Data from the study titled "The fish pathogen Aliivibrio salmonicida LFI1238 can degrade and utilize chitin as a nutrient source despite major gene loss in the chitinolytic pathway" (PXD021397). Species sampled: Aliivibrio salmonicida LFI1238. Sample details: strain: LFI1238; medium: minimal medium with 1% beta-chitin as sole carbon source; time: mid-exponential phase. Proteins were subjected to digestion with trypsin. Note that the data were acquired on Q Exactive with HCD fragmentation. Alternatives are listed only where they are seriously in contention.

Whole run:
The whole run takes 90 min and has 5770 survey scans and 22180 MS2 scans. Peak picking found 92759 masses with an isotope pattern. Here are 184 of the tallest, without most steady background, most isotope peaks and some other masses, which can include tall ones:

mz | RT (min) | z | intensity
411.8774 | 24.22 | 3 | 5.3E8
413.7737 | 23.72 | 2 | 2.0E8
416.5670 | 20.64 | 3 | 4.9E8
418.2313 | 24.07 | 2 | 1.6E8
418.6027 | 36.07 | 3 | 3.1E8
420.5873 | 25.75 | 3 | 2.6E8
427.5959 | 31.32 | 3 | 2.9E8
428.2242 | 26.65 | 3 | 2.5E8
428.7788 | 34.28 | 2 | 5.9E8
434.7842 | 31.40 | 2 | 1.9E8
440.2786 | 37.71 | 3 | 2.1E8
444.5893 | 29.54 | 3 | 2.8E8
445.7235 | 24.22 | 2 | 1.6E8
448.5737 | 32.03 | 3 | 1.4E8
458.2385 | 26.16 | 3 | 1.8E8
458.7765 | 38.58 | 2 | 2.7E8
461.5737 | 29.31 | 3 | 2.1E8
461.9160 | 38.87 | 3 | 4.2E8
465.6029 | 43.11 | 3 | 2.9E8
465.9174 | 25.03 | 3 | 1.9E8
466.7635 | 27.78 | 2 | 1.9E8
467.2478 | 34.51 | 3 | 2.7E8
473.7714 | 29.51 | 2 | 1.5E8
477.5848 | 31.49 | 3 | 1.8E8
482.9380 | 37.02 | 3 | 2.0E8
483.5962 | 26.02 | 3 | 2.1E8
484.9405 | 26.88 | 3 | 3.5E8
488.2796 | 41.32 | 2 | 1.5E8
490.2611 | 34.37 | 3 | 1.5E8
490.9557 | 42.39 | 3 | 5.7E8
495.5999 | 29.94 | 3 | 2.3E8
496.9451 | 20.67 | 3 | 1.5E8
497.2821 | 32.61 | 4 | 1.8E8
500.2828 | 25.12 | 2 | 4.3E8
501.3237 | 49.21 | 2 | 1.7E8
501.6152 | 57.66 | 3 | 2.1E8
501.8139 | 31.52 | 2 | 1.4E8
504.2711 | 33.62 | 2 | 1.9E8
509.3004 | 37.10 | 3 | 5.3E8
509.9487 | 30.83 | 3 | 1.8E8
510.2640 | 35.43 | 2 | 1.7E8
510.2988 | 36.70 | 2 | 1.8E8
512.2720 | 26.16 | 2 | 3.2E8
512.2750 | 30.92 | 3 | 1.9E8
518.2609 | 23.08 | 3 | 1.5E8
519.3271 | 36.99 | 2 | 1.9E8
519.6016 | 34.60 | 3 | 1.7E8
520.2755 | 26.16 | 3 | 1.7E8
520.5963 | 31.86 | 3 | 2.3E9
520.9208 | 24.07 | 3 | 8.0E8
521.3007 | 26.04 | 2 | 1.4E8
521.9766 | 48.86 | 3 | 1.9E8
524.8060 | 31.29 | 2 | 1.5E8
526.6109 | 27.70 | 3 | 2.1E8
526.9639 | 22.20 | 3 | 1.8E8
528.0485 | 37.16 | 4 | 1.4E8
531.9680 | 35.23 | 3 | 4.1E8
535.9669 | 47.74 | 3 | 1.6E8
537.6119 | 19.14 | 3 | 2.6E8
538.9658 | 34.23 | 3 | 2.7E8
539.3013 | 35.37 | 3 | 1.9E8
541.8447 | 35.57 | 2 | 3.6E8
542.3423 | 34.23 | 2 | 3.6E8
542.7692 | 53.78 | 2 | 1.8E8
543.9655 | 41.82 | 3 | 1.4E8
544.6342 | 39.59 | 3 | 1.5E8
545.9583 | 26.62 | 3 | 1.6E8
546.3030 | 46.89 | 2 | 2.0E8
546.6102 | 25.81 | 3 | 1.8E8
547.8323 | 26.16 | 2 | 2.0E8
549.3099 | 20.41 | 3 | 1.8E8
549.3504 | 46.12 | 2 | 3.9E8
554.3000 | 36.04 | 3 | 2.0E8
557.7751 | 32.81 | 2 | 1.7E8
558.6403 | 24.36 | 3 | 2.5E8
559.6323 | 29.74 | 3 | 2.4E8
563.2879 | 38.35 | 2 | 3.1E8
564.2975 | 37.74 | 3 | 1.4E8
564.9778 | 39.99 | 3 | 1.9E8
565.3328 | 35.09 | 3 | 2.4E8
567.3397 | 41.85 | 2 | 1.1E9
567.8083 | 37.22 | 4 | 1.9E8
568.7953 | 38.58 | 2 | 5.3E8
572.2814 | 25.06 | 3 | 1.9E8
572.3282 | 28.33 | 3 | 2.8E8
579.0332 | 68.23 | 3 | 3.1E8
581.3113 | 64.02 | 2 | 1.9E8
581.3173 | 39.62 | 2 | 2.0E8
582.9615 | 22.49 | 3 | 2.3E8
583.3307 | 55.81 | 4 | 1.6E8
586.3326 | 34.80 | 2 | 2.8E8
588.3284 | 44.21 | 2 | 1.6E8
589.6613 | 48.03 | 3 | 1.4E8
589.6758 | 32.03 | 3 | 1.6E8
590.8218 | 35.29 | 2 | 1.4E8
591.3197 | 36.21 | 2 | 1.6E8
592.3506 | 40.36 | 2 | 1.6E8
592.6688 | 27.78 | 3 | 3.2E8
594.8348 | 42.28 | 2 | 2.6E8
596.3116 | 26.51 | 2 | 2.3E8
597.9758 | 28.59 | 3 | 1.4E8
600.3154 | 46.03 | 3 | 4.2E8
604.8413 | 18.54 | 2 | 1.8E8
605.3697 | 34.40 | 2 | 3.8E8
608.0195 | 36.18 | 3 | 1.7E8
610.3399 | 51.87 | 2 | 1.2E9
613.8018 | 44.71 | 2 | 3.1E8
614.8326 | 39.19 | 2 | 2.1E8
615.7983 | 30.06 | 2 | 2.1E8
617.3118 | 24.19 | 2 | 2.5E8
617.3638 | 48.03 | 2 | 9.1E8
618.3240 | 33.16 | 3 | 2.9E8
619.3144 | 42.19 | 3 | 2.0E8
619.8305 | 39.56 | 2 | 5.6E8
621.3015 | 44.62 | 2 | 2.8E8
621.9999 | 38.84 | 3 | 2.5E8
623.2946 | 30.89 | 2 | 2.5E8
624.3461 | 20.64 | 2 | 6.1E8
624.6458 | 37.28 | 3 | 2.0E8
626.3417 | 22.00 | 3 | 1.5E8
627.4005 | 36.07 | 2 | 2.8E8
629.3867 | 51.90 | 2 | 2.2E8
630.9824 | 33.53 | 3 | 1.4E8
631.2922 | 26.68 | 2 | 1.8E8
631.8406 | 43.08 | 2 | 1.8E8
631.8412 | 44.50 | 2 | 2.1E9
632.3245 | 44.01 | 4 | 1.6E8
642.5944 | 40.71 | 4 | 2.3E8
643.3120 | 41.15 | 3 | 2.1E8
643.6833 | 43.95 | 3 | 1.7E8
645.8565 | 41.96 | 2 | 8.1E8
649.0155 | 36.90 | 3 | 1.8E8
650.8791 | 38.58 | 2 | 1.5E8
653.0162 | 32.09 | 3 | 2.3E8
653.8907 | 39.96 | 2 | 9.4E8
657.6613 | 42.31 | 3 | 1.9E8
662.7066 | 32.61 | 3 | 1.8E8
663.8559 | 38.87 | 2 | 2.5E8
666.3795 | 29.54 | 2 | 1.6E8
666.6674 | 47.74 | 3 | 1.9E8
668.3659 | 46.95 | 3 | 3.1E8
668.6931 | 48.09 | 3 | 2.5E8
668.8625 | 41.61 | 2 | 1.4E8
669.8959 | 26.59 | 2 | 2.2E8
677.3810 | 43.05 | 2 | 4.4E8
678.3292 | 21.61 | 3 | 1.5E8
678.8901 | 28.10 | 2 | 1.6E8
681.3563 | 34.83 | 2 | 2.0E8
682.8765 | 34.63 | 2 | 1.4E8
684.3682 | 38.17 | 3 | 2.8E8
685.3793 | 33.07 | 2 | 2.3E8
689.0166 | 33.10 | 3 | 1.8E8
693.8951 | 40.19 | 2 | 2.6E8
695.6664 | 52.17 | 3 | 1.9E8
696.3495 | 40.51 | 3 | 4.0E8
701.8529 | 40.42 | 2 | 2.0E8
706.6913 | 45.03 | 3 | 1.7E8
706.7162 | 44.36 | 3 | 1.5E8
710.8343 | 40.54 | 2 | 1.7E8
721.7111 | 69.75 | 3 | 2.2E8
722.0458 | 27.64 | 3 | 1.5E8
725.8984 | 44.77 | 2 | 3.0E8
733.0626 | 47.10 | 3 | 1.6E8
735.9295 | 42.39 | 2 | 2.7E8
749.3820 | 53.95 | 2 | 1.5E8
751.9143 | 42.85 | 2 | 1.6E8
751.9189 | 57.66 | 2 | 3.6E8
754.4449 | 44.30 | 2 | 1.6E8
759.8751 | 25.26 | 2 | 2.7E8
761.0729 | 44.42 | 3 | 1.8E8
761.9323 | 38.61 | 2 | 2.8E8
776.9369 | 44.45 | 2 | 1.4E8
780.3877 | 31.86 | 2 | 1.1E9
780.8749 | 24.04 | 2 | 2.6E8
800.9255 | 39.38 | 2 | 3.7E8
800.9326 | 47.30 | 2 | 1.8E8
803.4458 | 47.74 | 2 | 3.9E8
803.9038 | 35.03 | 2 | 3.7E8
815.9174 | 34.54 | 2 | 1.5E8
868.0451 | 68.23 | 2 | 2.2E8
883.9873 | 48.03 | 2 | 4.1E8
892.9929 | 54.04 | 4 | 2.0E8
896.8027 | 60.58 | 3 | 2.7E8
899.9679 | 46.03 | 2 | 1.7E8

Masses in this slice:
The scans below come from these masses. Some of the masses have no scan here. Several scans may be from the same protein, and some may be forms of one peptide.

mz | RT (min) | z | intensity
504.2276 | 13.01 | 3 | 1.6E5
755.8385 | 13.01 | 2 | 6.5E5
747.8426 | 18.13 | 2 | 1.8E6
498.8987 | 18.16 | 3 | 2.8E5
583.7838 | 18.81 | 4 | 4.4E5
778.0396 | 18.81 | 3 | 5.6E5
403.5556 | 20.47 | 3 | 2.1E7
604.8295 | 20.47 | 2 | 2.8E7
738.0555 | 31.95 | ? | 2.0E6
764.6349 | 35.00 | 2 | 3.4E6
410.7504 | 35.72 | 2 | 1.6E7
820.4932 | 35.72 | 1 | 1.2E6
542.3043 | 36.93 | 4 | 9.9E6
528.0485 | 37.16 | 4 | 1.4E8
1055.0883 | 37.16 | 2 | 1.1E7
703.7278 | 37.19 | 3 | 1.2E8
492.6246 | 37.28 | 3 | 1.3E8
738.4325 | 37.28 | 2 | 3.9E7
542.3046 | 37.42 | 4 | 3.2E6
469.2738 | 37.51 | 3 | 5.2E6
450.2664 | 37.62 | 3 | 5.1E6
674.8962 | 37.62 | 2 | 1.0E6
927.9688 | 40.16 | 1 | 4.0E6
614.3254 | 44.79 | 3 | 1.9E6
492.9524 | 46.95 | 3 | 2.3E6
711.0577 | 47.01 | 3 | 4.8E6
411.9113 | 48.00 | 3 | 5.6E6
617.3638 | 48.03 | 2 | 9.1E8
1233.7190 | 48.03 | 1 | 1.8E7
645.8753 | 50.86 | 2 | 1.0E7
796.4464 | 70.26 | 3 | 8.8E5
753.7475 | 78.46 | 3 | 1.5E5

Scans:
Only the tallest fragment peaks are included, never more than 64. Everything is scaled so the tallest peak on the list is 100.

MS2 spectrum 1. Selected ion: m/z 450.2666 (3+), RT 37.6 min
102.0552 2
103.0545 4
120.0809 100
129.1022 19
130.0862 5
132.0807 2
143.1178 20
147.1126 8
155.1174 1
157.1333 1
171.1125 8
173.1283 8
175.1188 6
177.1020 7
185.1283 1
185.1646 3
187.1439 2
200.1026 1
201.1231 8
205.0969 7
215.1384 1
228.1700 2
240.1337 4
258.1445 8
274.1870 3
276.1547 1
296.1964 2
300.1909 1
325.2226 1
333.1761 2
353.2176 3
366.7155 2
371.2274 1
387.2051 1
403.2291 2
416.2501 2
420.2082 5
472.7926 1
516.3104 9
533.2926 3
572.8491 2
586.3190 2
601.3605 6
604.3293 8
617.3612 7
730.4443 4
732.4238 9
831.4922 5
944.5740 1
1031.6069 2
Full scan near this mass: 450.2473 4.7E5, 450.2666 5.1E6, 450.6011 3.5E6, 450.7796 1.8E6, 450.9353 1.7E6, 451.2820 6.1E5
Best hit: FGLSLVKALSGEK
Match confidence: near certain, 99%
Protein: Malate dehydrogenase (mdh, B6EL39)
Fragment assignments: y1 147.1126 | y2 276.1547 | y3 333.1761 | y4 420.2082 | y5 533.2926 | y6 604.3293 | y7 732.4238 | y7 2+ 366.7155 | y8 831.4922 | y8 2+ 416.2501 | y9 944.5740 | y9 2+ 472.7926 | y10 1031.6069 | y10 2+ 516.3104 | y11 2+ 572.8491 | y12 2+ 601.3605 | b2 205.0969 | b6 617.3612 | y1-H2O 129.1022 | y1-NH3 130.0862 | y2-H2O 258.1445 | y6-H2O 586.3190 | b4-H2O 387.2051 | a2 177.1020 | internal GL-CO 143.1178 | internal AL-CO 157.1333 | internal GL 171.1125 | internal LS-CO 173.1283 | internal AL 185.1283 | internal LS 201.1231 | internal VK 228.1700 | internal SLV 300.1909 | internal GLSL 371.2274 | imm. E 102.0552 | imm. F 120.0809

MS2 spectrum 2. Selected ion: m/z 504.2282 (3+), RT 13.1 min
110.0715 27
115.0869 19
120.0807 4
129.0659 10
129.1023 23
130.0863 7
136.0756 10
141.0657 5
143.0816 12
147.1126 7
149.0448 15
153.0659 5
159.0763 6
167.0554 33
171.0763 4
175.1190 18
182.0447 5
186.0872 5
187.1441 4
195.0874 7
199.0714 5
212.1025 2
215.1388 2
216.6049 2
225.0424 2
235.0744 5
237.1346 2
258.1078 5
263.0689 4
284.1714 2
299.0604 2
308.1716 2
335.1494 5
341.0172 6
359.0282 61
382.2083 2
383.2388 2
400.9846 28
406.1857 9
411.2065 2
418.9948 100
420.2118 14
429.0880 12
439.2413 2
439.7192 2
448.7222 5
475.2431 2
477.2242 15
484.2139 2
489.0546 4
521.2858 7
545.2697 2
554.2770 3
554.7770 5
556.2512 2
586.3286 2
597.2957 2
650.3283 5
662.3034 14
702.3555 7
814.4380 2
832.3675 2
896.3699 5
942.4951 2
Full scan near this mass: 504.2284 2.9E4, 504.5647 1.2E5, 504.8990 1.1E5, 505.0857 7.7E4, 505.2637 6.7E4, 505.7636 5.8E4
Best hit: AGGGSATLSM[Oxidation]GQAAC[Carbamidomethyl]R
Match confidence: near certain, 99%
Protein: Malate dehydrogenase (mdh, B6EL39)
Fragment assignments: y1 175.1190 | y2 335.1494 | y3 406.1857 | y4 477.2242 | y6 662.3034 | y8 896.3699 | b2 129.0659 | b3 186.0872 | y8-CH4SO 832.3675 | b7-H2O 484.2139 | b8-H2O 597.2957

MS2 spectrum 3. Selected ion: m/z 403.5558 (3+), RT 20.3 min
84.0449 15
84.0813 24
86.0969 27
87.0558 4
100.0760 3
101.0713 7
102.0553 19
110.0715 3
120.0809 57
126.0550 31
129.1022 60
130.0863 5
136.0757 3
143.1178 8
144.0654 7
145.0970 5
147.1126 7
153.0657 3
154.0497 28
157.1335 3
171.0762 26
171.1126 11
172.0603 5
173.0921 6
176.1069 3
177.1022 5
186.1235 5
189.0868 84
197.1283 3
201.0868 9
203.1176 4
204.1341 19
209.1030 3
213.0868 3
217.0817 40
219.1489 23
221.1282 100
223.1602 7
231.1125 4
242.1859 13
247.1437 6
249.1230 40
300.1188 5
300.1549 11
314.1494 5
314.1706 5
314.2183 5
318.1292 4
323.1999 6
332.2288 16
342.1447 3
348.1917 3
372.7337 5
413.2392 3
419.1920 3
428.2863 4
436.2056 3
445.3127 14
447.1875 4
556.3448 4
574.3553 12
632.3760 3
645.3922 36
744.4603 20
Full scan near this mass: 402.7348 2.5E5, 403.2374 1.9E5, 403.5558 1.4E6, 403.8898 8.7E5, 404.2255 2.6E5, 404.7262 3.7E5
Best hit: SETFVAELKGK
Match confidence: near certain, 99%
Protein: Malate dehydrogenase (mdh, B6EL39)
Fragment assignments: y1 147.1126 | y2 204.1341 | y3 332.2288 | y4 445.3127 | y4 2+ 223.1602 | y5 574.3553 | y6 645.3922 | y6 2+ 323.1999 | y7 744.4603 | y7 2+ 372.7337 | b2 217.0817 | b3 318.1292 | y1-H2O 129.1022 | y1-NH3 130.0863 | y2-H2O 186.1235 | y3-H2O 314.2183 | y4-NH3 428.2863 | y5-H2O 556.3448 | b3-H2O 300.1188 | b4-H2O 447.1875 | a2 189.0868 | internal VA-CO 143.1178 | internal VA 171.1126 | internal AE-CO 173.0921 | internal AE 201.0868 | internal FV-CO 219.1489 | internal TF-CO 221.1282 | internal TF-H2O 231.1125 | internal LK 242.1859 | internal FV 247.1437 | internal TF 249.1230 | internal VAE 300.1549 | internal AEL 314.1706 | internal TFV 348.1917 | internal VAEL 413.2392 | imm. E-H2O 84.0449 | imm. K-NH3 84.0813 | imm. L/I 86.0969 | imm. E 102.0553 | imm. F 120.0809

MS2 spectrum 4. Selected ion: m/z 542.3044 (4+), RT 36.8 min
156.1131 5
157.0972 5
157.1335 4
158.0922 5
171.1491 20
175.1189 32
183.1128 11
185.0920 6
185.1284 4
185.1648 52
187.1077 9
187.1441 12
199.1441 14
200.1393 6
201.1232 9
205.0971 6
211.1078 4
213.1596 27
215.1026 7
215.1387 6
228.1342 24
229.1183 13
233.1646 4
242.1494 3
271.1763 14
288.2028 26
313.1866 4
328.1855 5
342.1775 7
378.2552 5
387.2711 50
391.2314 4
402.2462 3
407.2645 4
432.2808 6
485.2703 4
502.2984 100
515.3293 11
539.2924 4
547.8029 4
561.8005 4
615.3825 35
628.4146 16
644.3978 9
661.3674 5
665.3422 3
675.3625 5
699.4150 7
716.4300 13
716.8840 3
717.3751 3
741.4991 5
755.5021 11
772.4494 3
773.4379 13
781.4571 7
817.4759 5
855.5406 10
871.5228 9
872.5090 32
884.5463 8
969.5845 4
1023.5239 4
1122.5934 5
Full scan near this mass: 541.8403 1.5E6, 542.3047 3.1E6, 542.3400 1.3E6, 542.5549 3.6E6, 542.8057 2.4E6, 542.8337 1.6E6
Best hit: AGVYDKNK[Carbamidomethyl]LFGVTTLDVIR
Match confidence: long shot, 15%
Runners-up: AGVYDK[Carbamidomethyl]NKLFGVTTLDVIR [long shot, 15%]; [Carbamidomethyl]-AGVYDKNKLFGVTTLDVIR [long shot, 10%]
Same sequence; the site is what is uncertain.
Protein: Malate dehydrogenase (mdh, B6EL39), if the peptide is right
Fragment assignments, taking the likeliest candidate: y1 175.1189 | y2 288.2028 | y3 387.2711 | y4 502.2984 | y5 615.3825 | y6 716.4300 | y7 817.4759 | b3 228.1342 | b12 2+ 675.3625 | y1-NH3 158.0922 | y2-NH3 271.1763 | y4-NH3 485.2703 | b13-H2O 2+ 716.8840 | b13-NH3 2+ 717.3751 | a3 200.1393 | internal GV 157.0972 | internal VT-H2O 183.1128 | internal VI-CO 185.1648 | internal DV-CO 187.1077 | internal TL-CO 187.1441 | internal VT 201.1232 | internal FG 205.0971 | internal VI 213.1596 | internal DV 215.1026 | internal TL 215.1387 | internal LD 229.1183 | internal LDV 328.1855

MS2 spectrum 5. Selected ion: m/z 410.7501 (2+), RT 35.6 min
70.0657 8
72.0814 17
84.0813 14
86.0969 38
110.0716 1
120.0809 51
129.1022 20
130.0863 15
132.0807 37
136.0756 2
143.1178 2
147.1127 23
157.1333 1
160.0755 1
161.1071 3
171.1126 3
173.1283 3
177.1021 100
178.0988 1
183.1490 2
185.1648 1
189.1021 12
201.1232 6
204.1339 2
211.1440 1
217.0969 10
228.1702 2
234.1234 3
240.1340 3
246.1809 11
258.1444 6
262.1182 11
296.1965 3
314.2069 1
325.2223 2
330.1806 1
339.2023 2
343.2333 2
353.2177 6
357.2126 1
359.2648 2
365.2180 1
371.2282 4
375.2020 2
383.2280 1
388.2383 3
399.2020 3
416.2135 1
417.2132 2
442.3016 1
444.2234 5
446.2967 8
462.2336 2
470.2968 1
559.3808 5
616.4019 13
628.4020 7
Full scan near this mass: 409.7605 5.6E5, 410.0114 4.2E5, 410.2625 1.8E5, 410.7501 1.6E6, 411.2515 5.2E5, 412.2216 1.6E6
Best hit: [Carbamidomethyl]-FGLSLVK
Match confidence: very likely, 90%
Protein: Malate dehydrogenase (mdh, B6EL39)
Fragment assignments: y1 147.1127 | y2 246.1809 | y3 359.2648 | y4 446.2967 | y5 559.3808 | y6 616.4019 | b2 262.1182 | b3 375.2020 | b4 462.2336 | y1-H2O 129.1022 | y1-NH3 130.0863 | y2-H2O 228.1702 | b4-H2O 444.2234 | a1 177.1021 | a2 234.1234 | internal GL-CO 143.1178 | internal GL 171.1126 | internal LS-CO 173.1283 | internal LS 201.1232 | internal GLS-H2O 240.1340 | internal GLS 258.1444 | internal LSL-H2O 296.1965 | internal LSL 314.2069 | internal GLSL 371.2282 | imm. V 72.0814 | imm. K-NH3 84.0813 | imm. L/I 86.0969 | imm. F 120.0809

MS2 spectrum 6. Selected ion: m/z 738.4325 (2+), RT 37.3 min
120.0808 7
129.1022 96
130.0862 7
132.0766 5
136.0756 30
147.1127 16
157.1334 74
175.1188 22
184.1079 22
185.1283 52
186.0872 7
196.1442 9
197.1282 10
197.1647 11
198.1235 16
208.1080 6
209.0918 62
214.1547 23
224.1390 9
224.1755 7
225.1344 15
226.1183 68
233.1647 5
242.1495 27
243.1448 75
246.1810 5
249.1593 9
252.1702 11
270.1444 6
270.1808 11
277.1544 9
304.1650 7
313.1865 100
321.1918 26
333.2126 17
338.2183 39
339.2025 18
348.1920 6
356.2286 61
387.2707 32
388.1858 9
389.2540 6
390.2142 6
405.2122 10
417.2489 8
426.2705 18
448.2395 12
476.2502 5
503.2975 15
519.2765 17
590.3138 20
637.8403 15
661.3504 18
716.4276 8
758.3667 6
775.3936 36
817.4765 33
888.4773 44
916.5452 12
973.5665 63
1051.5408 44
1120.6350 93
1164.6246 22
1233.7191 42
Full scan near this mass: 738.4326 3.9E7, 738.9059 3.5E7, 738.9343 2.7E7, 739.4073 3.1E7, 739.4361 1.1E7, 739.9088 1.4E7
Best hit: NKLFGVTTLDVIR
Match confidence: near certain, 99%
Protein: Malate dehydrogenase (mdh, B6EL39)
Fragment assignments: y1 175.1188 | y3 387.2707 | y6 716.4276 | y7 817.4765 | y8 916.5452 | y9 973.5665 | y10 1120.6350 | y11 1233.7191 | b2 243.1448 | b3 356.2286 | b4 503.2975 | b2-H2O 225.1344 | b2-NH3 226.1183 | b3-H2O 338.2183 | b3-NH3 339.2025 | b6-H2O 2+ 321.1918 | internal FGV 304.1650 | internal KLF 389.2540 | internal FGVT 405.2122 | internal LFGV 417.2489 | imm. F 120.0808
Likely interfering peptide: AIQLYLNAAADSVK (2+), giving y1 147.1127 | b2 185.1283 | y2 246.1810 | b3 313.1865 | y3 333.2126 | b4 426.2705 | y4 448.2395 | y5 519.2765 | y6 590.3138 | y7 661.3504 | y8 775.3936 | y9 888.4773 | y10 1051.5408 | y11 1164.6246

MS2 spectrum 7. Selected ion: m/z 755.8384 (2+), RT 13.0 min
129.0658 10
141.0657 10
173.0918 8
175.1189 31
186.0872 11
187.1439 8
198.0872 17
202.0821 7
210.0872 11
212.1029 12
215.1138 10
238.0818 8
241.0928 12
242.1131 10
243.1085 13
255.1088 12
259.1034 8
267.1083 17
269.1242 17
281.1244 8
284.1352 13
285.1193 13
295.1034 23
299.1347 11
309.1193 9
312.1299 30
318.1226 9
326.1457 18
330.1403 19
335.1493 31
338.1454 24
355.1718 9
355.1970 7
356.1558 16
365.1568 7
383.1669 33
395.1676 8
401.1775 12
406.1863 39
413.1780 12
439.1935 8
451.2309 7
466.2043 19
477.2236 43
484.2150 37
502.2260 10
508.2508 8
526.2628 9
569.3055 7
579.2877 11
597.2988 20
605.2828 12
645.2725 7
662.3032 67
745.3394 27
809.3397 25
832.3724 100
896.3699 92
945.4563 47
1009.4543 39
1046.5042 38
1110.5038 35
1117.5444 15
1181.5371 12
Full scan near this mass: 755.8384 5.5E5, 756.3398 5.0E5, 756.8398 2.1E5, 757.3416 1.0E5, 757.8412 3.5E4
Same neutral mass as scan 2, in a different charge state and at about the same time. Recurring here: that scan's b2, b3, y1, y2, y3, y4, y6 and y8.
Best hit: AGGGSATLSM[Oxidation]GQAAC[Carbamidomethyl]R
Match confidence: near certain, 99%
Protein: Malate dehydrogenase (mdh, B6EL39)
Fragment assignments: y1 175.1189 | y2 335.1493 | y3 406.1863 | y4 477.2236 | y5 605.2828 | y6 662.3032 | y7 809.3397 | y8 896.3699 | y9 1009.4543 | y10 1110.5038 | y11 1181.5371 | b2 129.0658 | b3 186.0872 | b4 243.1085 | b5 330.1403 | b6 401.1775 | b7 502.2260 | y2-NH3 318.1226 | y6-NH3 645.2725 | y7-CH4SO 745.3394 | y8-CH4SO 832.3724 | y9-CH4SO 945.4563 | y10-CH4SO 1046.5042 | y11-CH4SO 1117.5444 | b5-H2O 312.1299 | b6-H2O 383.1669 | b7-H2O 484.2150 | b8-H2O 597.2988 | a4 215.1138 | internal AT 173.0918 | internal GGS 202.0821 | internal GGGS 259.1034

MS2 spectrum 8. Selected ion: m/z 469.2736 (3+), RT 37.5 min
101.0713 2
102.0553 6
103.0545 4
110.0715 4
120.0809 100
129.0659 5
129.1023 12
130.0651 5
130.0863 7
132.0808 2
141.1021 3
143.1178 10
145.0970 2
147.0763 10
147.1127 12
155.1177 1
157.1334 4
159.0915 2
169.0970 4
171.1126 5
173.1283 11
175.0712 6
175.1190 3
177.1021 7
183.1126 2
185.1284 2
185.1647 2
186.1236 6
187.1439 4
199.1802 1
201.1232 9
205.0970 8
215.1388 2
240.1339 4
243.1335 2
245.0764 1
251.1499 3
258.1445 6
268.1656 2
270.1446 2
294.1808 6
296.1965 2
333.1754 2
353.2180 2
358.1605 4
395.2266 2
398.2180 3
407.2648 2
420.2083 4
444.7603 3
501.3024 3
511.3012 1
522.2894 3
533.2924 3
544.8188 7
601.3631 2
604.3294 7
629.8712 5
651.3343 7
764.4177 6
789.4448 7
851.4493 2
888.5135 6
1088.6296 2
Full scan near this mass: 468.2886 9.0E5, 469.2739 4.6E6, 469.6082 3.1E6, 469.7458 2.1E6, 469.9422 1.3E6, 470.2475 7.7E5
Compared with scan 1, this peptide measures about 57.02 Da heavier. Recurring here: scan 1's b2, y1, y3, y4, y5 and y6. Shifted by that mass, divided by the ion's charge: that scan's y7 to 789.4448, y7 2+ to 395.2266, y8 to 888.5135, y8 2+ to 444.7603, y9 2+ to 501.3024.
Best hit: FGLSLVK[Carbamidomethyl]ALSGEK
Match confidence: very likely, 90%
Protein: Malate dehydrogenase (mdh, B6EL39)
Fragment assignments: y1 147.1127 | y3 333.1754 | y4 420.2083 | y5 533.2924 | y6 604.3294 | y7 789.4448 | y7 2+ 395.2266 | y8 888.5135 | y8 2+ 444.7603 | y9 2+ 501.3024 | y10 1088.6296 | y10 2+ 544.8188 | y11 2+ 601.3631 | y12 2+ 629.8712 | b2 205.0970 | y1-H2O 129.1023 | y1-NH3 130.0863 | y2-H2O 258.1445 | a2 177.1021 | internal GL-CO 143.1178 | internal AL-CO 157.1334 | internal GL 171.1126 | internal LS-CO 173.1283 | internal LS-H2O 183.1126 | internal AL 185.1284 | internal LS 201.1232 | imm. E 102.0553 | imm. F 120.0809

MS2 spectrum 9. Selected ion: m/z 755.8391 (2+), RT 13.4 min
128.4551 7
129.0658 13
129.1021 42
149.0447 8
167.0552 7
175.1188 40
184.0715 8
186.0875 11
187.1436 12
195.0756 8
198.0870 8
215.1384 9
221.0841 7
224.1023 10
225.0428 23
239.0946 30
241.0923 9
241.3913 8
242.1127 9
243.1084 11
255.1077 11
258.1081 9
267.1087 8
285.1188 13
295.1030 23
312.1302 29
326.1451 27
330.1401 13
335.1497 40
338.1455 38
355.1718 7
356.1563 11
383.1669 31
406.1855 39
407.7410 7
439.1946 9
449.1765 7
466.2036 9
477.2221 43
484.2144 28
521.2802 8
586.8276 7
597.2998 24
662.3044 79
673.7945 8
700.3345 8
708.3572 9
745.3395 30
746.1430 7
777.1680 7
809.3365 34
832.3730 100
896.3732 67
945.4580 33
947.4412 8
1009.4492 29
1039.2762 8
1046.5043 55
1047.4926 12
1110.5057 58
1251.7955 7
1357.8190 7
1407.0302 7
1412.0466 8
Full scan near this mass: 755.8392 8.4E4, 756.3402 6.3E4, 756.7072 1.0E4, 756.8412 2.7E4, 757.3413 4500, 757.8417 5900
Same neutral mass as scan 2, in a different charge state and at about the same time. The peaks in common include scan 2's b2, b3, y1, y2, y3, y4, y6 and y8.
Best hit: AGGGSATLSM[Oxidation]GQAAC[Carbamidomethyl]R
Match confidence: near certain, 99%
Protein: Malate dehydrogenase (mdh, B6EL39)
Fragment assignments: y1 175.1188 | y2 335.1497 | y3 406.1855 | y4 477.2221 | y6 662.3044 | y7 809.3365 | y8 896.3732 | y9 1009.4492 | y10 1110.5057 | b2 129.0658 | b3 186.0875 | b4 243.1084 | b5 330.1401 | y7-CH4SO 745.3395 | y8-CH4SO 832.3730 | y9-CH4SO 945.4580 | y10-CH4SO 1046.5043 | b5-H2O 312.1302 | b6-H2O 383.1669 | b7-H2O 484.2144 | b8-H2O 597.2998 | internal TL-CO 187.1436 | internal TL 215.1384

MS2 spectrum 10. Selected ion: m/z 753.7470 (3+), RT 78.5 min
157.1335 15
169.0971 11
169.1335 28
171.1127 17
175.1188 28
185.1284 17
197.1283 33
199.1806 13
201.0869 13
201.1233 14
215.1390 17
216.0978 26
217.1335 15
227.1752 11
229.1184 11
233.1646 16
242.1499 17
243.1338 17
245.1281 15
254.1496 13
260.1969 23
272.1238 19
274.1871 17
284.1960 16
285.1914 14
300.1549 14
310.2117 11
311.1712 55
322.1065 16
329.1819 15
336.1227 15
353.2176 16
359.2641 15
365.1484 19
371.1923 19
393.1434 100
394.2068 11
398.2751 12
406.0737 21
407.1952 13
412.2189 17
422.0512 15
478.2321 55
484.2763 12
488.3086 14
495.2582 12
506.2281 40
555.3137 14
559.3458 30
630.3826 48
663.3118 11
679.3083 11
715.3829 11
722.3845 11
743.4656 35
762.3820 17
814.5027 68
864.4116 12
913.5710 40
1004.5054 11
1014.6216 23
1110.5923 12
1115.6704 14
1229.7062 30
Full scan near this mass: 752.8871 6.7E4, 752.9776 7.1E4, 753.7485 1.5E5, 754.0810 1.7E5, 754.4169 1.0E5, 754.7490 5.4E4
Best hit: AC[Trioxidation]IGIITNPVNTTVAIAAEVLK
Match confidence: very likely, 85%
Protein: Malate dehydrogenase (mdh, B6EL39)
Fragment assignments: y2 260.1969 | y3 359.2641 | y4 488.3086 | y5 559.3458 | y6 630.3826 | y7 743.4656 | y8 814.5027 | y9 913.5710 | y10 1014.6216 | y11 1115.6704 | y12 1229.7062 | b3 336.1227 | b4 393.1434 | b5 506.2281 | a4 365.1484 | a5 478.2321 | internal AAE 272.1238 | internal IGI 284.1960 | internal AEV 300.1549 | internal NPV 311.1712 | internal C[Trioxidation]IG 322.1065 | internal ITN 329.1819 | internal AAEV 371.1923 | internal TNPV 412.2189

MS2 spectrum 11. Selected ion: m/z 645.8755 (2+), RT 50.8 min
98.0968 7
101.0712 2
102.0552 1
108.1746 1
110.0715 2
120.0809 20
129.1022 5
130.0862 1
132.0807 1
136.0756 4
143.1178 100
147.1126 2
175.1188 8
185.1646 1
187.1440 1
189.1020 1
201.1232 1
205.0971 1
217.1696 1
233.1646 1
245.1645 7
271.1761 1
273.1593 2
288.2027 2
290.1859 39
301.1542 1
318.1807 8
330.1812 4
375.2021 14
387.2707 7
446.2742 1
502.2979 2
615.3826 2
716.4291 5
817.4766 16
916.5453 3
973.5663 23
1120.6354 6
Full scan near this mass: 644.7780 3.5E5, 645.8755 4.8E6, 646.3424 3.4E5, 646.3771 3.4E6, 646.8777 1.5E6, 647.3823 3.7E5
Relative to scan 6, this peptide measures about 185.11 Da lighter. Shared peaks include that scan's y1, y3, y6, y7, y8, y9 and y10. Moved by the same mass: that scan's b4 to 318.1807 (b2 here).
Best hit: [Carbamidomethyl]-LFGVTTLDVIR
Match confidence: very likely, 85%
Protein: Malate dehydrogenase (mdh, B6EL39)
Fragment assignments: y1 175.1188 | y2 288.2027 | y3 387.2707 | y4 502.2979 | y5 615.3826 | y6 716.4291 | y7 817.4766 | y8 916.5453 | y9 973.5663 | y10 1120.6354 | b2 318.1807 | b3 375.2021 | y2-NH3 271.1761 | a1 143.1178 | a2 290.1859 | internal VT 201.1232 | internal FG 205.0971 | imm. F 120.0809

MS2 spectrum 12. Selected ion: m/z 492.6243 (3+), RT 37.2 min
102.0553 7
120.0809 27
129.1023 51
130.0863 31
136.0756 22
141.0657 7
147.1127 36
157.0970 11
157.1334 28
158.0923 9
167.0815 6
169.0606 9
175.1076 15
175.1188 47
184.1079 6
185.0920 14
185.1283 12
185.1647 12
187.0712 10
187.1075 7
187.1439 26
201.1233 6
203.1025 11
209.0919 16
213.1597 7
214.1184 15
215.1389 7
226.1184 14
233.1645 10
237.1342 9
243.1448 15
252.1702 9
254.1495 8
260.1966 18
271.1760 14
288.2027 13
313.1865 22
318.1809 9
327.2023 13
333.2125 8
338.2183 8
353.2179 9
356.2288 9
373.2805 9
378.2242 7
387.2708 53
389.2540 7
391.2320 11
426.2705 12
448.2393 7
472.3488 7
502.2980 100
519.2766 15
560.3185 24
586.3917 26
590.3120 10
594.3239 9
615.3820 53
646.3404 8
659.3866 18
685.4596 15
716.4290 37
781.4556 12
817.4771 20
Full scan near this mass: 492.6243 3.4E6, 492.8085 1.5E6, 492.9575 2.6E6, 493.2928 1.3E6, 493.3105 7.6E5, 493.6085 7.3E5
The same neutral mass as scan 6, at another charge and at about the same time. Shared peaks include that scan's b2, b3, y1, y3, y6 and y7.
Best hit: NKLFGVTTLDVIR
Match confidence: near certain, 99%
Protein: Malate dehydrogenase (mdh, B6EL39)
Fragment assignments: y1 175.1188 | y2 288.2027 | y3 387.2708 | y4 502.2980 | y5 615.3820 | y6 716.4290 | y7 817.4771 | b2 243.1448 | b3 356.2288 | b5 560.3185 | b6 659.3866 | y1-NH3 158.0923 | y2-NH3 271.1760 | b2-NH3 226.1184 | b3-H2O 338.2183 | internal GV-CO 129.1023 | internal GV 157.0970 | internal TT-CO 175.1076 | internal TT-H2O 185.0920 | internal VI-CO 185.1647 | internal TL-CO 187.1439 | internal VT 201.1233 | internal TT 203.1025 | internal VI 213.1597 | internal TL 215.1389 | internal LFG 318.1809 | internal KLF 389.2540 | imm. F 120.0809

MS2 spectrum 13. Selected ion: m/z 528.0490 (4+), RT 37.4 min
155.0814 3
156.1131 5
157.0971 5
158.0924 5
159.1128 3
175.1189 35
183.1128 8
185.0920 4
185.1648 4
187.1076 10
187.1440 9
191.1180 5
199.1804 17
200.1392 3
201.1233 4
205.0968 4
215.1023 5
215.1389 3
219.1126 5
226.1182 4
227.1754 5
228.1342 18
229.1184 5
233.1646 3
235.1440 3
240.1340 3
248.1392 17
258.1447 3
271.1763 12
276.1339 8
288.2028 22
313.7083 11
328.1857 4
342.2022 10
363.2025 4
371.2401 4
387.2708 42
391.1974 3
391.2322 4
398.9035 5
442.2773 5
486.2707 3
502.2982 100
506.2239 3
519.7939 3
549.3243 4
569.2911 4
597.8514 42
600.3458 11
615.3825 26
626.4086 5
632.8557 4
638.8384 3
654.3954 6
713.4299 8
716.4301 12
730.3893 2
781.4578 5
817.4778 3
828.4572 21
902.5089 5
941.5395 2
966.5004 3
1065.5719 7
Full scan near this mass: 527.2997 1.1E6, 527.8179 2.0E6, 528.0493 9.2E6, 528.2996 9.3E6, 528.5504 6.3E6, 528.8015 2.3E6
Relative to scan 12, this peptide measures about 633.32 Da heavier. The peaks in common include that scan's y1, y2, y3, y4, y5, y6 and y7.
Best hit: AGVYDKNKLFGVTTLDVIR
Match confidence: near certain, 99%
Protein: Malate dehydrogenase (mdh, B6EL39)
Fragment assignments: y1 175.1189 | y2 288.2028 | y3 387.2708 | y4 502.2982 | y5 615.3825 | y6 716.4301 | y7 817.4778 | b3 228.1342 | b4 391.1974 | b5 506.2239 | y1-NH3 158.0924 | y2-NH3 271.1763 | b9-H2O 2+ 486.2707 | a3 200.1392 | a4 363.2025 | internal GV 157.0971 | internal VT-H2O 183.1128 | internal DV-CO 187.1076 | internal TL-CO 187.1440 | internal VT 201.1233 | internal FG 205.0968 | internal DV 215.1023 | internal TL 215.1389 | internal LD 229.1184 | internal GVT-H2O 240.1340 | internal GVT 258.1447 | internal LDV 328.1857 | internal KNK 371.2401

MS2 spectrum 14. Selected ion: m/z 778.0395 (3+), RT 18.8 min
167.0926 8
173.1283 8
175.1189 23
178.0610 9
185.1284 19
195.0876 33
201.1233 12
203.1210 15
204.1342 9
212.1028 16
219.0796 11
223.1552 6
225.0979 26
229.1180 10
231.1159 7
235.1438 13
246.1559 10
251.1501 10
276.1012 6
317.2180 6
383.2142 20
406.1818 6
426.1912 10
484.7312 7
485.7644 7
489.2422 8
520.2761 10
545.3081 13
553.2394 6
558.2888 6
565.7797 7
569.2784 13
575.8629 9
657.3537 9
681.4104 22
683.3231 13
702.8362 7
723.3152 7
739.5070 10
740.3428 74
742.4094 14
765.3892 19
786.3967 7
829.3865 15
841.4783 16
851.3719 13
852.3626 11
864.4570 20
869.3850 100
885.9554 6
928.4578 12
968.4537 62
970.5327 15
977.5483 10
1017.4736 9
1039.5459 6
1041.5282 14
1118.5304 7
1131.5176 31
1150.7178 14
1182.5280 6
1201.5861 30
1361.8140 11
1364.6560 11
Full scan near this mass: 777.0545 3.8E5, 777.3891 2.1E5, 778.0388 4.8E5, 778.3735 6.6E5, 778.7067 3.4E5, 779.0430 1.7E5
Best hit: ALSGEKGVVEC[Carbamidomethyl]AYVEGNGEHAR
Match confidence: near certain, 99%
Protein: Malate dehydrogenase (mdh, B6EL39)
Fragment assignments: y1 175.1189 | y2 246.1559 | y3 383.2142 | y5 569.2784 | y6 683.3231 | y7 740.3428 | y8 869.3850 | y9 968.4537 | y9 2+ 484.7312 | y10 1131.5176 | b2 185.1284 | b8 742.4094 | b9 841.4783 | b10 2+ 485.7644 | b11 2+ 565.7797 | b12 1201.5861 | b13 1364.6560 | y7-NH3 723.3152 | y8-H2O 851.3719 | y8-NH3 852.3626 | y8-H2O 2+ 426.1912 | internal LS-CO 173.1283 | internal LS 201.1233 | internal VE 229.1180

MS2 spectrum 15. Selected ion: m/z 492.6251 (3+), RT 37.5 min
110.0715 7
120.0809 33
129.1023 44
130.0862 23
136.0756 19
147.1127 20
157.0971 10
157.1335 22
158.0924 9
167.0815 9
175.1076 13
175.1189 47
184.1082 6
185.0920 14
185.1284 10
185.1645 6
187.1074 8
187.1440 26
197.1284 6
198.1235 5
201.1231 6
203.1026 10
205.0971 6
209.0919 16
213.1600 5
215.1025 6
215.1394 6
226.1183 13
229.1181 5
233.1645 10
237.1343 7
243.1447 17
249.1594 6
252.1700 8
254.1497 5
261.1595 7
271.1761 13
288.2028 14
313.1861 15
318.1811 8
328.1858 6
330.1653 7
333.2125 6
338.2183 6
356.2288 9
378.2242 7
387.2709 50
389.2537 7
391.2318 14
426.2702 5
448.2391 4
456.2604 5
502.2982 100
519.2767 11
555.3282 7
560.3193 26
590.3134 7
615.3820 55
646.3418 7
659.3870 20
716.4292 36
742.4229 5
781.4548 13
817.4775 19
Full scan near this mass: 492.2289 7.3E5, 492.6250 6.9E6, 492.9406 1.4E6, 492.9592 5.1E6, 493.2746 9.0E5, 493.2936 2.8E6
The same precursor as scan 12 and at about the same time. Shared peaks include scan 12's b6, y1, y2, y3, y4, y5, y6 and y7.
Best hit: NKLFGVTTLDVIR
Match confidence: near certain, 99%
Protein: Malate dehydrogenase (mdh, B6EL39)
Fragment assignments: y1 175.1189 | y2 288.2028 | y3 387.2709 | y4 502.2982 | y5 615.3820 | y6 716.4292 | y7 817.4775 | b2 243.1447 | b3 356.2288 | b5 560.3193 | b6 659.3870 | y1-NH3 158.0924 | y2-NH3 271.1761 | b2-NH3 226.1183 | b3-H2O 338.2183 | b7-H2O 742.4229 | internal GV-CO 129.1023 | internal GV 157.0971 | internal TT-CO 175.1076 | internal TT-H2O 185.0920 | internal VI-CO 185.1645 | internal DV-CO 187.1074 | internal TL-CO 187.1440 | internal TL-H2O 197.1284 | internal VT 201.1231 | internal TT 203.1026 | internal FG 205.0971 | internal VI 213.1600 | internal DV 215.1025 | internal TL 215.1394 | internal LD 229.1181 | internal LF-CO 233.1645 | internal LF 261.1595 | internal LFG 318.1811 | internal LDV 328.1858 | internal TLD 330.1653 | internal KLF 389.2537 | imm. F 120.0809

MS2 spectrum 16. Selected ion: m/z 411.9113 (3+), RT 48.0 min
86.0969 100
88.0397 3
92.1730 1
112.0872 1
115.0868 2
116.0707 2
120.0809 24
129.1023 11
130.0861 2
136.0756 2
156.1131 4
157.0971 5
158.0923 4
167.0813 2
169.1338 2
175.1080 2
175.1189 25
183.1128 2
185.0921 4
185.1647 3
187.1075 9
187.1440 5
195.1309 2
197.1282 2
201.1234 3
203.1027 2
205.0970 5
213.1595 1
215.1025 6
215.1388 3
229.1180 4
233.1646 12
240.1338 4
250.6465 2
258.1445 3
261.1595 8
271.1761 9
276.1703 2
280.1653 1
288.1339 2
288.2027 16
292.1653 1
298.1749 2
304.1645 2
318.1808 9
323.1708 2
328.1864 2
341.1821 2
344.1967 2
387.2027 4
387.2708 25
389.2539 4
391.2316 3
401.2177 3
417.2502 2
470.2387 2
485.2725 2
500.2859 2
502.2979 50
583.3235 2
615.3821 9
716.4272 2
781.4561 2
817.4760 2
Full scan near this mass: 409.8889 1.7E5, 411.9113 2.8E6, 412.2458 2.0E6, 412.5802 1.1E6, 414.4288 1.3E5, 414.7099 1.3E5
Against scan 11, this peptide measures about 57.02 Da lighter. The peaks in common include that scan's y1, y2, y3, y4, y5, y6 and y7. Moved by the same mass: that scan's b2 to 261.1595, b3 to 318.1808.
Best hit: LFGVTTLDVIR
Match confidence: near certain, 99%
Protein: Malate dehydrogenase (mdh, B6EL39)
Fragment assignments: y1 175.1189 | y2 288.2027 | y3 387.2708 | y4 502.2979 | y5 615.3821 | y6 716.4272 | y7 817.4760 | b2 261.1595 | b3 318.1808 | b4 417.2502 | y1-NH3 158.0923 | y2-NH3 271.1761 | y4-NH3 485.2725 | b5-H2O 500.2859 | a2 233.1646 | a4 389.2539 | internal GV-CO 129.1023 | internal GV 157.0971 | internal TT-CO 175.1080 | internal VT-H2O 183.1128 | internal TT-H2O 185.0921 | internal VI-CO 185.1647 | internal DV-CO 187.1075 | internal TL-CO 187.1440 | internal TL-H2O 197.1282 | internal VT 201.1234 | internal TT 203.1027 | internal FG 205.0970 | internal VI 213.1595 | internal DV 215.1025 | internal TL 215.1388 | internal LD 229.1180 | internal GVT-H2O 240.1338 | internal GVT 258.1445 | internal FGV 304.1645 | internal LDV 328.1864 | imm. L/I 86.0969 | imm. D 88.0397 | imm. R-NH3 112.0872 | imm. F 120.0809

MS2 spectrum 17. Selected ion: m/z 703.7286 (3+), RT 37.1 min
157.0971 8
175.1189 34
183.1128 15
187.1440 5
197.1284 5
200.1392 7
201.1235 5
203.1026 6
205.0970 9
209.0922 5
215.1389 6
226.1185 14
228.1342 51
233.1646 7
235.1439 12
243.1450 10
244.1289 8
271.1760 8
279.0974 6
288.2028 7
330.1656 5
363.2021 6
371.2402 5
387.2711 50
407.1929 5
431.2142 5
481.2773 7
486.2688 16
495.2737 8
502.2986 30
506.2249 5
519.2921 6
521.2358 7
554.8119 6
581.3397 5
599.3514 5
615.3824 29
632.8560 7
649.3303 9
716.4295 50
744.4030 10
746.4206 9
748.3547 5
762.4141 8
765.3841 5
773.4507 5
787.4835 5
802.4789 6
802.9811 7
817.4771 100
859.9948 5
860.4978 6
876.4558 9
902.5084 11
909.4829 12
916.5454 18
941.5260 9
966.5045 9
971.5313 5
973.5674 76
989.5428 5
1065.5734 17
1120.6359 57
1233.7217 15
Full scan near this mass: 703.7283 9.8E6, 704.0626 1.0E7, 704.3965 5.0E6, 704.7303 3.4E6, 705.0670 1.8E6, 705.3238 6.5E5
Same neutral mass as scan 13, in a different charge state and at about the same time. Recurring here: that scan's b5, y1, y2, y3, y4, y5, y6 and y7.
Best hit: AGVYDKNKLFGVTTLDVIR
Match confidence: near certain, 99%
Protein: Malate dehydrogenase (mdh, B6EL39)
Fragment assignments: y1 175.1189 | y2 288.2028 | y3 387.2711 | y4 502.2986 | y5 615.3824 | y6 716.4295 | y7 817.4771 | y8 916.5454 | y9 973.5674 | y10 1120.6359 | y11 1233.7217 | y14 2+ 802.4789 | y15 2+ 859.9948 | y16 2+ 941.5260 | b3 228.1342 | b5 506.2249 | b7 748.3547 | b8 876.4558 | b9 989.5428 | b9 2+ 495.2737 | y2-NH3 271.1760 | b9-H2O 971.5313 | b9-H2O 2+ 486.2688 | a3 200.1392 | internal GV 157.0971 | internal VT-H2O 183.1128 | internal TL-CO 187.1440 | internal TL-H2O 197.1284 | internal VT 201.1235 | internal TT 203.1026 | internal FG 205.0970 | internal TL 215.1389 | internal KN 243.1450 | internal DK 244.1289 | internal YD 279.0974 | internal TLD 330.1656 | internal KNK 371.2402 | internal YDK 407.1929 | internal TTLD 431.2142 | internal YDKN 521.2358 | y14 2+ isotope 802.9811 | y15 2+ isotope 860.4978

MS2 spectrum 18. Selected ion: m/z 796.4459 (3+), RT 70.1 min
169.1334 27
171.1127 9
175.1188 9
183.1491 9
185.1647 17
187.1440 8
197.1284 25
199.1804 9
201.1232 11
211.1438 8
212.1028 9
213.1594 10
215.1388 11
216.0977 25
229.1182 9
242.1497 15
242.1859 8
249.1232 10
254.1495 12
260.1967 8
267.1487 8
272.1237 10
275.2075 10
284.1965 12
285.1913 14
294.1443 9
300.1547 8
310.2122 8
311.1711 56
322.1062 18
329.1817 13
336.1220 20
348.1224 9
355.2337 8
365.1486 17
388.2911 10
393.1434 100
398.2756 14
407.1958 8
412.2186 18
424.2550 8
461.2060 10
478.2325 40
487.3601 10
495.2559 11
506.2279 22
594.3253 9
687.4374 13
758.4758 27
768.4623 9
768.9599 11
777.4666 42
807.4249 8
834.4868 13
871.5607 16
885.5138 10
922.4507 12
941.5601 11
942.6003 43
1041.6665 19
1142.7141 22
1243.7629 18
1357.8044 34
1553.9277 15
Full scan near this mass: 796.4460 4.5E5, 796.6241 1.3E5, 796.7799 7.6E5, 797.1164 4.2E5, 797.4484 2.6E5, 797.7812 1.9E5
Compared with scan 10, this peptide measures about 128.10 Da heavier. Shared peaks include that scan's b3, b4 and b5. Moved by the same mass: that scan's y2 to 388.2911 (y3 here), y3 to 487.3601 (y4 here), y5 to 687.4374 (y6 here), y6 to 758.4758 (y7 here), y7 to 871.5607 (y8 here).
Best hit: AC[Trioxidation]IGIITNPVNTTVAIAAEVLKK
Match confidence: very likely, 85%
Protein: Malate dehydrogenase (mdh, B6EL39)
Fragment assignments: y2 275.2075 | y3 388.2911 | y4 487.3601 | y6 687.4374 | y7 758.4758 | y8 871.5607 | y9 942.6003 | y10 1041.6665 | y11 1142.7141 | y12 1243.7629 | y13 1357.8044 | y15 1553.9277 | y15 2+ 777.4666 | y16 2+ 834.4868 | y18 2+ 941.5601 | b3 336.1220 | b4 393.1434 | b5 506.2279 | y15-H2O 2+ 768.4623 | y15-NH3 2+ 768.9599 | a4 365.1486 | a5 478.2325 | internal PV-CO 169.1334 | internal IG 171.1127 | internal VL-CO 185.1647 | internal IT-CO 187.1440 | internal PV 197.1284 | internal TV 201.1232 | internal NP 212.1028 | internal VL 213.1594 | internal IT 215.1388 | internal TN 216.0977 | internal EV 229.1182 | internal LK 242.1859 | internal AAE 272.1237 | internal IGI 284.1965 | internal AEV 300.1547 | internal NPV 311.1711 | internal C[Trioxidation]IG 322.1062 | internal ITN 329.1817 | internal VAIA 355.2337 | internal TNPV 412.2186

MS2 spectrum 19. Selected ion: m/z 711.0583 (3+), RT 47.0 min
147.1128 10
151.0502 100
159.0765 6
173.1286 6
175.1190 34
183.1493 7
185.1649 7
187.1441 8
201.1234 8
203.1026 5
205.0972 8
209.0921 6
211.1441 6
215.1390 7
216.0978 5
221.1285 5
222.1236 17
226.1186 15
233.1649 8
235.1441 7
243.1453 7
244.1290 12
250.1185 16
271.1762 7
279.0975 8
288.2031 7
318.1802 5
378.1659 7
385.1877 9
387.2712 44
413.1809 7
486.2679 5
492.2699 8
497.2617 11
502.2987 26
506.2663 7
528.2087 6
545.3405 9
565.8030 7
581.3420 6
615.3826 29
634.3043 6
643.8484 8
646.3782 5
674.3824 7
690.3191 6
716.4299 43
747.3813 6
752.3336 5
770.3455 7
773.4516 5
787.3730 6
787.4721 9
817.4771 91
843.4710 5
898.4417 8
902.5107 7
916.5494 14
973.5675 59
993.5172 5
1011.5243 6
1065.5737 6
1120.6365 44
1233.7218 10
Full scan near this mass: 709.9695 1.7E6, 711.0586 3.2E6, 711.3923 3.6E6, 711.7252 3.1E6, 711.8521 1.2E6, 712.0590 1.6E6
Best hit: no reliable match

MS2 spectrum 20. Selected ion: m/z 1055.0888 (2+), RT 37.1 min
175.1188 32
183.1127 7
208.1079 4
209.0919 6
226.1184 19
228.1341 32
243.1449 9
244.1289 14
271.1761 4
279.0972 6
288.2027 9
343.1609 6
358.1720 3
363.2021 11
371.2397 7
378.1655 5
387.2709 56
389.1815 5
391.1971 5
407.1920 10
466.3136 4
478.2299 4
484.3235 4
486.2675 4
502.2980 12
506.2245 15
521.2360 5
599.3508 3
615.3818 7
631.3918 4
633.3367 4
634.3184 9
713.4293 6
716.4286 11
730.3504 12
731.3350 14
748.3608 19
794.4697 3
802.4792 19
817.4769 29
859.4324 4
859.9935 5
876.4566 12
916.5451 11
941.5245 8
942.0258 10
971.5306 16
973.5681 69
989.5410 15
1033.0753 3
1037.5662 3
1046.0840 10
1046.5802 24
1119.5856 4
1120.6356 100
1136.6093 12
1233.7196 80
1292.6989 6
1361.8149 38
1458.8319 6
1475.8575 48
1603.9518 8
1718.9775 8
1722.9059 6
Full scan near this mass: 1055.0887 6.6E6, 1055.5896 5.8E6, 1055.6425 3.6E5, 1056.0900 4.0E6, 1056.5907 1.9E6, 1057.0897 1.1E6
Same neutral mass as scan 17, at another charge and at about the same time. The peaks in common include that scan's y7, y8, y9, y10, y11, y14 2+, y15 2+ and y16 2+.
Best hit: AGVYDKNKLFGVTTLDVIR
Match confidence: near certain, 99%
Protein: Malate dehydrogenase (mdh, B6EL39)
Fragment assignments: y1 175.1188 | y2 288.2027 | y3 387.2709 | y4 502.2980 | y5 615.3818 | y6 716.4286 | y7 817.4769 | y8 916.5451 | y9 973.5681 | y10 1120.6356 | y11 1233.7196 | y12 1361.8149 | y13 1475.8575 | y14 1603.9518 | y14 2+ 802.4792 | y15 1718.9775 | y15 2+ 859.9935 | y16 2+ 941.5245 | b3 228.1341 | b4 391.1971 | b5 506.2245 | b6 634.3184 | b7 748.3608 | b8 876.4566 | b9 989.5410 | b10 1136.6093 | b12 1292.6989 | b16 1722.9059 | y2-NH3 271.1761 | y13-NH3 1458.8319 | b7-H2O 730.3504 | b7-NH3 731.3350 | b8-NH3 859.4324 | b9-H2O 971.5306 | b9-H2O 2+ 486.2675 | b10-NH3 1119.5856 | a4 363.2021 | a5 478.2299 | precursor-H2O 2+ 1046.0840 | precursor-NH3 2+ 1046.5802 | internal KN 243.1449 | internal DK 244.1289 | internal YD 279.0972 | internal DKN 358.1720 | internal KNK 371.2397 | internal VYD 378.1655 | internal YDK 407.1920 | internal KNKL 484.3235 | internal YDKN 521.2360 | y16 2+ isotope 942.0258

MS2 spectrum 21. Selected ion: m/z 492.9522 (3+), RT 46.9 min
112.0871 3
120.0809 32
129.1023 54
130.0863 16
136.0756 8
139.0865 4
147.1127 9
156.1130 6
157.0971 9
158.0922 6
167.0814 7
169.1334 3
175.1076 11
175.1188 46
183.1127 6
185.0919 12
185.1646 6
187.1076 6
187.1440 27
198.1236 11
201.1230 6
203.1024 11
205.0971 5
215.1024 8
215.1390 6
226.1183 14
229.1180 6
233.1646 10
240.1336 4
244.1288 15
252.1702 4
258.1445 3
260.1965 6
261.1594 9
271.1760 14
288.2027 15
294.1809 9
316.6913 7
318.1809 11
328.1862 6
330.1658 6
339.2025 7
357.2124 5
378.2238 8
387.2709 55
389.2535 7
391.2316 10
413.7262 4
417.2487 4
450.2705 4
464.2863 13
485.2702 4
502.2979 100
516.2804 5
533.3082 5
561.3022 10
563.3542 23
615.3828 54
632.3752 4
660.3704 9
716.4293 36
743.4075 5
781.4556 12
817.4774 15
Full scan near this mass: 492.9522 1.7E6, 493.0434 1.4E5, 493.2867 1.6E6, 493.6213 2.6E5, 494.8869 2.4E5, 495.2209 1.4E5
Relative to scan 15, the neutral mass is about 0.98 Da heavier. The peaks in common include that scan's y1, y2, y3, y4, y5, y6 and y7. Shifted by that mass: scan 15's b2 to 244.1288, b3 to 357.2124, b5 to 561.3022, b6 to 660.3704.
Best hit: N[Deamidated]KLFGVTTLDVIR
Match confidence: near certain, 98%
Protein: Malate dehydrogenase (mdh, B6EL39)
Fragment assignments: y1 175.1188 | y2 288.2027 | y3 387.2709 | y4 502.2979 | y5 615.3828 | y6 716.4293 | y7 817.4774 | b2 244.1288 | b3 357.2124 | b5 561.3022 | b6 660.3704 | y1-NH3 158.0922 | y2-NH3 271.1760 | y4-NH3 485.2702 | b2-H2O 226.1183 | b3-H2O 339.2025 | b7-H2O 743.4075 | a5 533.3082 | a6 632.3752 | internal GV-CO 129.1023 | internal GV 157.0971 | internal TT-CO 175.1076 | internal VT-H2O 183.1127 | internal TT-H2O 185.0919 | internal DV-CO 187.1076 | internal TL-CO 187.1440 | internal VT 201.1230 | internal TT 203.1024 | internal FG 205.0971 | internal DV 215.1024 | internal TL 215.1390 | internal LD 229.1180 | internal LF-CO 233.1646 | internal GVT-H2O 240.1336 | internal GVT 258.1445 | internal LF 261.1594 | internal LFG 318.1809 | internal LDV 328.1862 | internal TLD 330.1658 | internal KLF 389.2535 | internal LFGV 417.2487 | imm. R-NH3 112.0871 | imm. F 120.0809

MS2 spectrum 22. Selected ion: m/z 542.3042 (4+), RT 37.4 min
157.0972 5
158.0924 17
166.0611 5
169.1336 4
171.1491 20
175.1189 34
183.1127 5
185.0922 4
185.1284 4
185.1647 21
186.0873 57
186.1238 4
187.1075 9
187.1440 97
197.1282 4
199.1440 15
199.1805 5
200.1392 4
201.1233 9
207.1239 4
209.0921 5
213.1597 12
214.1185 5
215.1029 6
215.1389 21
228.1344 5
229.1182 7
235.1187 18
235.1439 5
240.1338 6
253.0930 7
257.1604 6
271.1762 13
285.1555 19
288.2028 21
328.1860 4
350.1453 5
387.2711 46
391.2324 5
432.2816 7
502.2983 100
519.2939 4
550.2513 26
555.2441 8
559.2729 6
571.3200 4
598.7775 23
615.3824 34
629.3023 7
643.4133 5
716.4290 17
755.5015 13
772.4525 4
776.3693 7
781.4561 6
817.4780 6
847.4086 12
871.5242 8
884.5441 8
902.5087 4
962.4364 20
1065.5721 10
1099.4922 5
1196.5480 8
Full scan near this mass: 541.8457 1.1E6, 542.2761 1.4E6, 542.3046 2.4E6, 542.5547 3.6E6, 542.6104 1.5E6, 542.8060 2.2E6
Relative to scan 13, the neutral mass is about 57.02 Da heavier. The peaks in common include scan 13's y1, y2, y3, y4, y5, y6 and y7. Moved by the same mass: scan 13's b3 to 285.1555.
Best hit: [Carbamidomethyl]-AGVYDKNKLFGVTTLDVIR
Match confidence: likely, 75%
Protein: Malate dehydrogenase (mdh, B6EL39), if the peptide is right
Fragment assignments: y1 175.1189 | y2 288.2028 | y3 387.2711 | y4 502.2983 | y5 615.3824 | y6 716.4290 | y7 817.4780 | b2 186.0873 | b3 285.1555 | y2-NH3 271.1762 | a2 158.0924 | a3 257.1604 | internal GV 157.0972 | internal VT-H2O 183.1127 | internal VI-CO 185.1647 | internal DV-CO 187.1075 | internal TL-CO 187.1440 | internal TL-H2O 197.1282 | internal VT 201.1233 | internal VI 213.1597 | internal DV 215.1029 | internal TL 215.1389 | internal LD 229.1182 | internal LDV 328.1860

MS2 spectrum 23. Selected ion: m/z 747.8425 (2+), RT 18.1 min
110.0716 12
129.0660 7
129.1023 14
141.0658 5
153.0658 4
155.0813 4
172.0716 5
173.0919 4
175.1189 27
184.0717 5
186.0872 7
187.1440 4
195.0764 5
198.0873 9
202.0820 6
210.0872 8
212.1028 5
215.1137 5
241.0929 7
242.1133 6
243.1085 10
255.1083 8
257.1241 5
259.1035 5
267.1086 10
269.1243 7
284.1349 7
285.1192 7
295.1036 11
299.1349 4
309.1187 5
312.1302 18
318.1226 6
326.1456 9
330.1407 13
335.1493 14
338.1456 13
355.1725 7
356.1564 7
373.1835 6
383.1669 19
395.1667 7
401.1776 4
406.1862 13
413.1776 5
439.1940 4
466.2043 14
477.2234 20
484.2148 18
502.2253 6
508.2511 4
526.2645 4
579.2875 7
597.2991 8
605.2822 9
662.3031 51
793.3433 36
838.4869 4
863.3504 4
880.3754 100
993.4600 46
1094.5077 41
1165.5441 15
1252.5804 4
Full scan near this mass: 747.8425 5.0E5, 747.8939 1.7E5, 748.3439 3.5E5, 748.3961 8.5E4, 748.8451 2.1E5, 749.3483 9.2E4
Relative to scan 7, this peptide measures about 15.99 Da lighter. Shared peaks include scan 7's b6, b7, y1, y2, y3, y4, y5 and y6. Shifted by that mass: scan 7's y7 to 793.3433, y8 to 880.3754, y9 to 993.4600, y10 to 1094.5077, y11 to 1165.5441.
Best hit: AGGGSATLSMGQAAC[Carbamidomethyl]R
Match confidence: near certain, 99%
Protein: Malate dehydrogenase (mdh, B6EL39)
Fragment assignments: y1 175.1189 | y2 335.1493 | y3 406.1862 | y4 477.2234 | y5 605.2822 | y6 662.3031 | y7 793.3433 | y8 880.3754 | y9 993.4600 | y10 1094.5077 | y11 1165.5441 | y12 1252.5804 | b2 129.0660 | b3 186.0872 | b4 243.1085 | b5 330.1407 | b6 401.1776 | b7 502.2253 | y2-NH3 318.1226 | y8-NH3 863.3504 | b5-H2O 312.1302 | b6-H2O 383.1669 | b7-H2O 484.2148 | b8-H2O 597.2991 | a4 215.1137 | a6 373.1835 | internal AT-H2O 155.0813 | internal GGG 172.0716 | internal AT 173.0919 | internal GGS-H2O 184.0717 | internal GGS 202.0820 | internal GQA 257.1241 | internal GGGS 259.1035

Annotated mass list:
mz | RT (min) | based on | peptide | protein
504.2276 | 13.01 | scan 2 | AGGGSATLSM[Oxidation]GQAAC[Carbamidomethyl]R | mdh
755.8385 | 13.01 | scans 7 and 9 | AGGGSATLSM[Oxidation]GQAAC[Carbamidomethyl]R | mdh
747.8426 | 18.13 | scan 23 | AGGGSATLSMGQAAC[Carbamidomethyl]R | mdh
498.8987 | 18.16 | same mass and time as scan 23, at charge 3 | AGGGSATLSMGQAAC[Carbamidomethyl]R | mdh
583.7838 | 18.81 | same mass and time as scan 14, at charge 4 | ALSGEKGVVEC[Carbamidomethyl]AYVEGNGEHAR | mdh
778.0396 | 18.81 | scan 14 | ALSGEKGVVEC[Carbamidomethyl]AYVEGNGEHAR | mdh
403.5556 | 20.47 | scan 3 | SETFVAELKGK | mdh
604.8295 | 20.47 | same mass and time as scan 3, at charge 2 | SETFVAELKGK | mdh
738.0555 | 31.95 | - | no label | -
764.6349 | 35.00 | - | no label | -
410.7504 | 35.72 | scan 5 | [Carbamidomethyl]-FGLSLVK | mdh
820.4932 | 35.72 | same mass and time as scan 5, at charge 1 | [Carbamidomethyl]-FGLSLVK | mdh
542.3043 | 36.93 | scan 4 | AGVYDKNK[Carbamidomethyl]LFGVTTLDVIR (only a guess) | mdh, if the peptide is right
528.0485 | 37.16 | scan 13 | AGVYDKNKLFGVTTLDVIR | mdh
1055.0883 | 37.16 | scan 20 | AGVYDKNKLFGVTTLDVIR | mdh
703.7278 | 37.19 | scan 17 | AGVYDKNKLFGVTTLDVIR | mdh
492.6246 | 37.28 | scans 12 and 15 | NKLFGVTTLDVIR | mdh
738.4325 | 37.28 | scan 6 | NKLFGVTTLDVIR | mdh
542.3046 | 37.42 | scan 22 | [Carbamidomethyl]-AGVYDKNKLFGVTTLDVIR (uncertain) | mdh, if the peptide is right
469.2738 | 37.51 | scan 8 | FGLSLVK[Carbamidomethyl]ALSGEK | mdh
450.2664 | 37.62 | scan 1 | FGLSLVKALSGEK | mdh
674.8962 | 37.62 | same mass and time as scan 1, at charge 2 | FGLSLVKALSGEK | mdh
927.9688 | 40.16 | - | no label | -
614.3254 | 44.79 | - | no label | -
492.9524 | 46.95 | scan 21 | N[Deamidated]KLFGVTTLDVIR | mdh
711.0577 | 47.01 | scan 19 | no label | -
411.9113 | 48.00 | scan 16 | LFGVTTLDVIR | mdh
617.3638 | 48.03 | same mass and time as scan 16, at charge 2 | LFGVTTLDVIR | mdh
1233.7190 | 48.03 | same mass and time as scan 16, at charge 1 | LFGVTTLDVIR | mdh
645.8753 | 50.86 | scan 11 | [Carbamidomethyl]-LFGVTTLDVIR | mdh
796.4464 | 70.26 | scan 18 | AC[Trioxidation]IGIITNPVNTTVAIAAEVLKK | mdh
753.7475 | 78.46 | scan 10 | AC[Trioxidation]IGIITNPVNTTVAIAAEVLK | mdh

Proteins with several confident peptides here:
- Scans 1, 2, 3, 5, 6, 7, 8, 9, 10, 11, 12, 13, 14, 15, 16, 17, 18, 20, 21 and 23: 10 peptides of Malate dehydrogenase (mdh, B6EL39). These scans cover residues 112-164 and 218-262 of its 311 residues. Scans 4 and 22 may belong here too.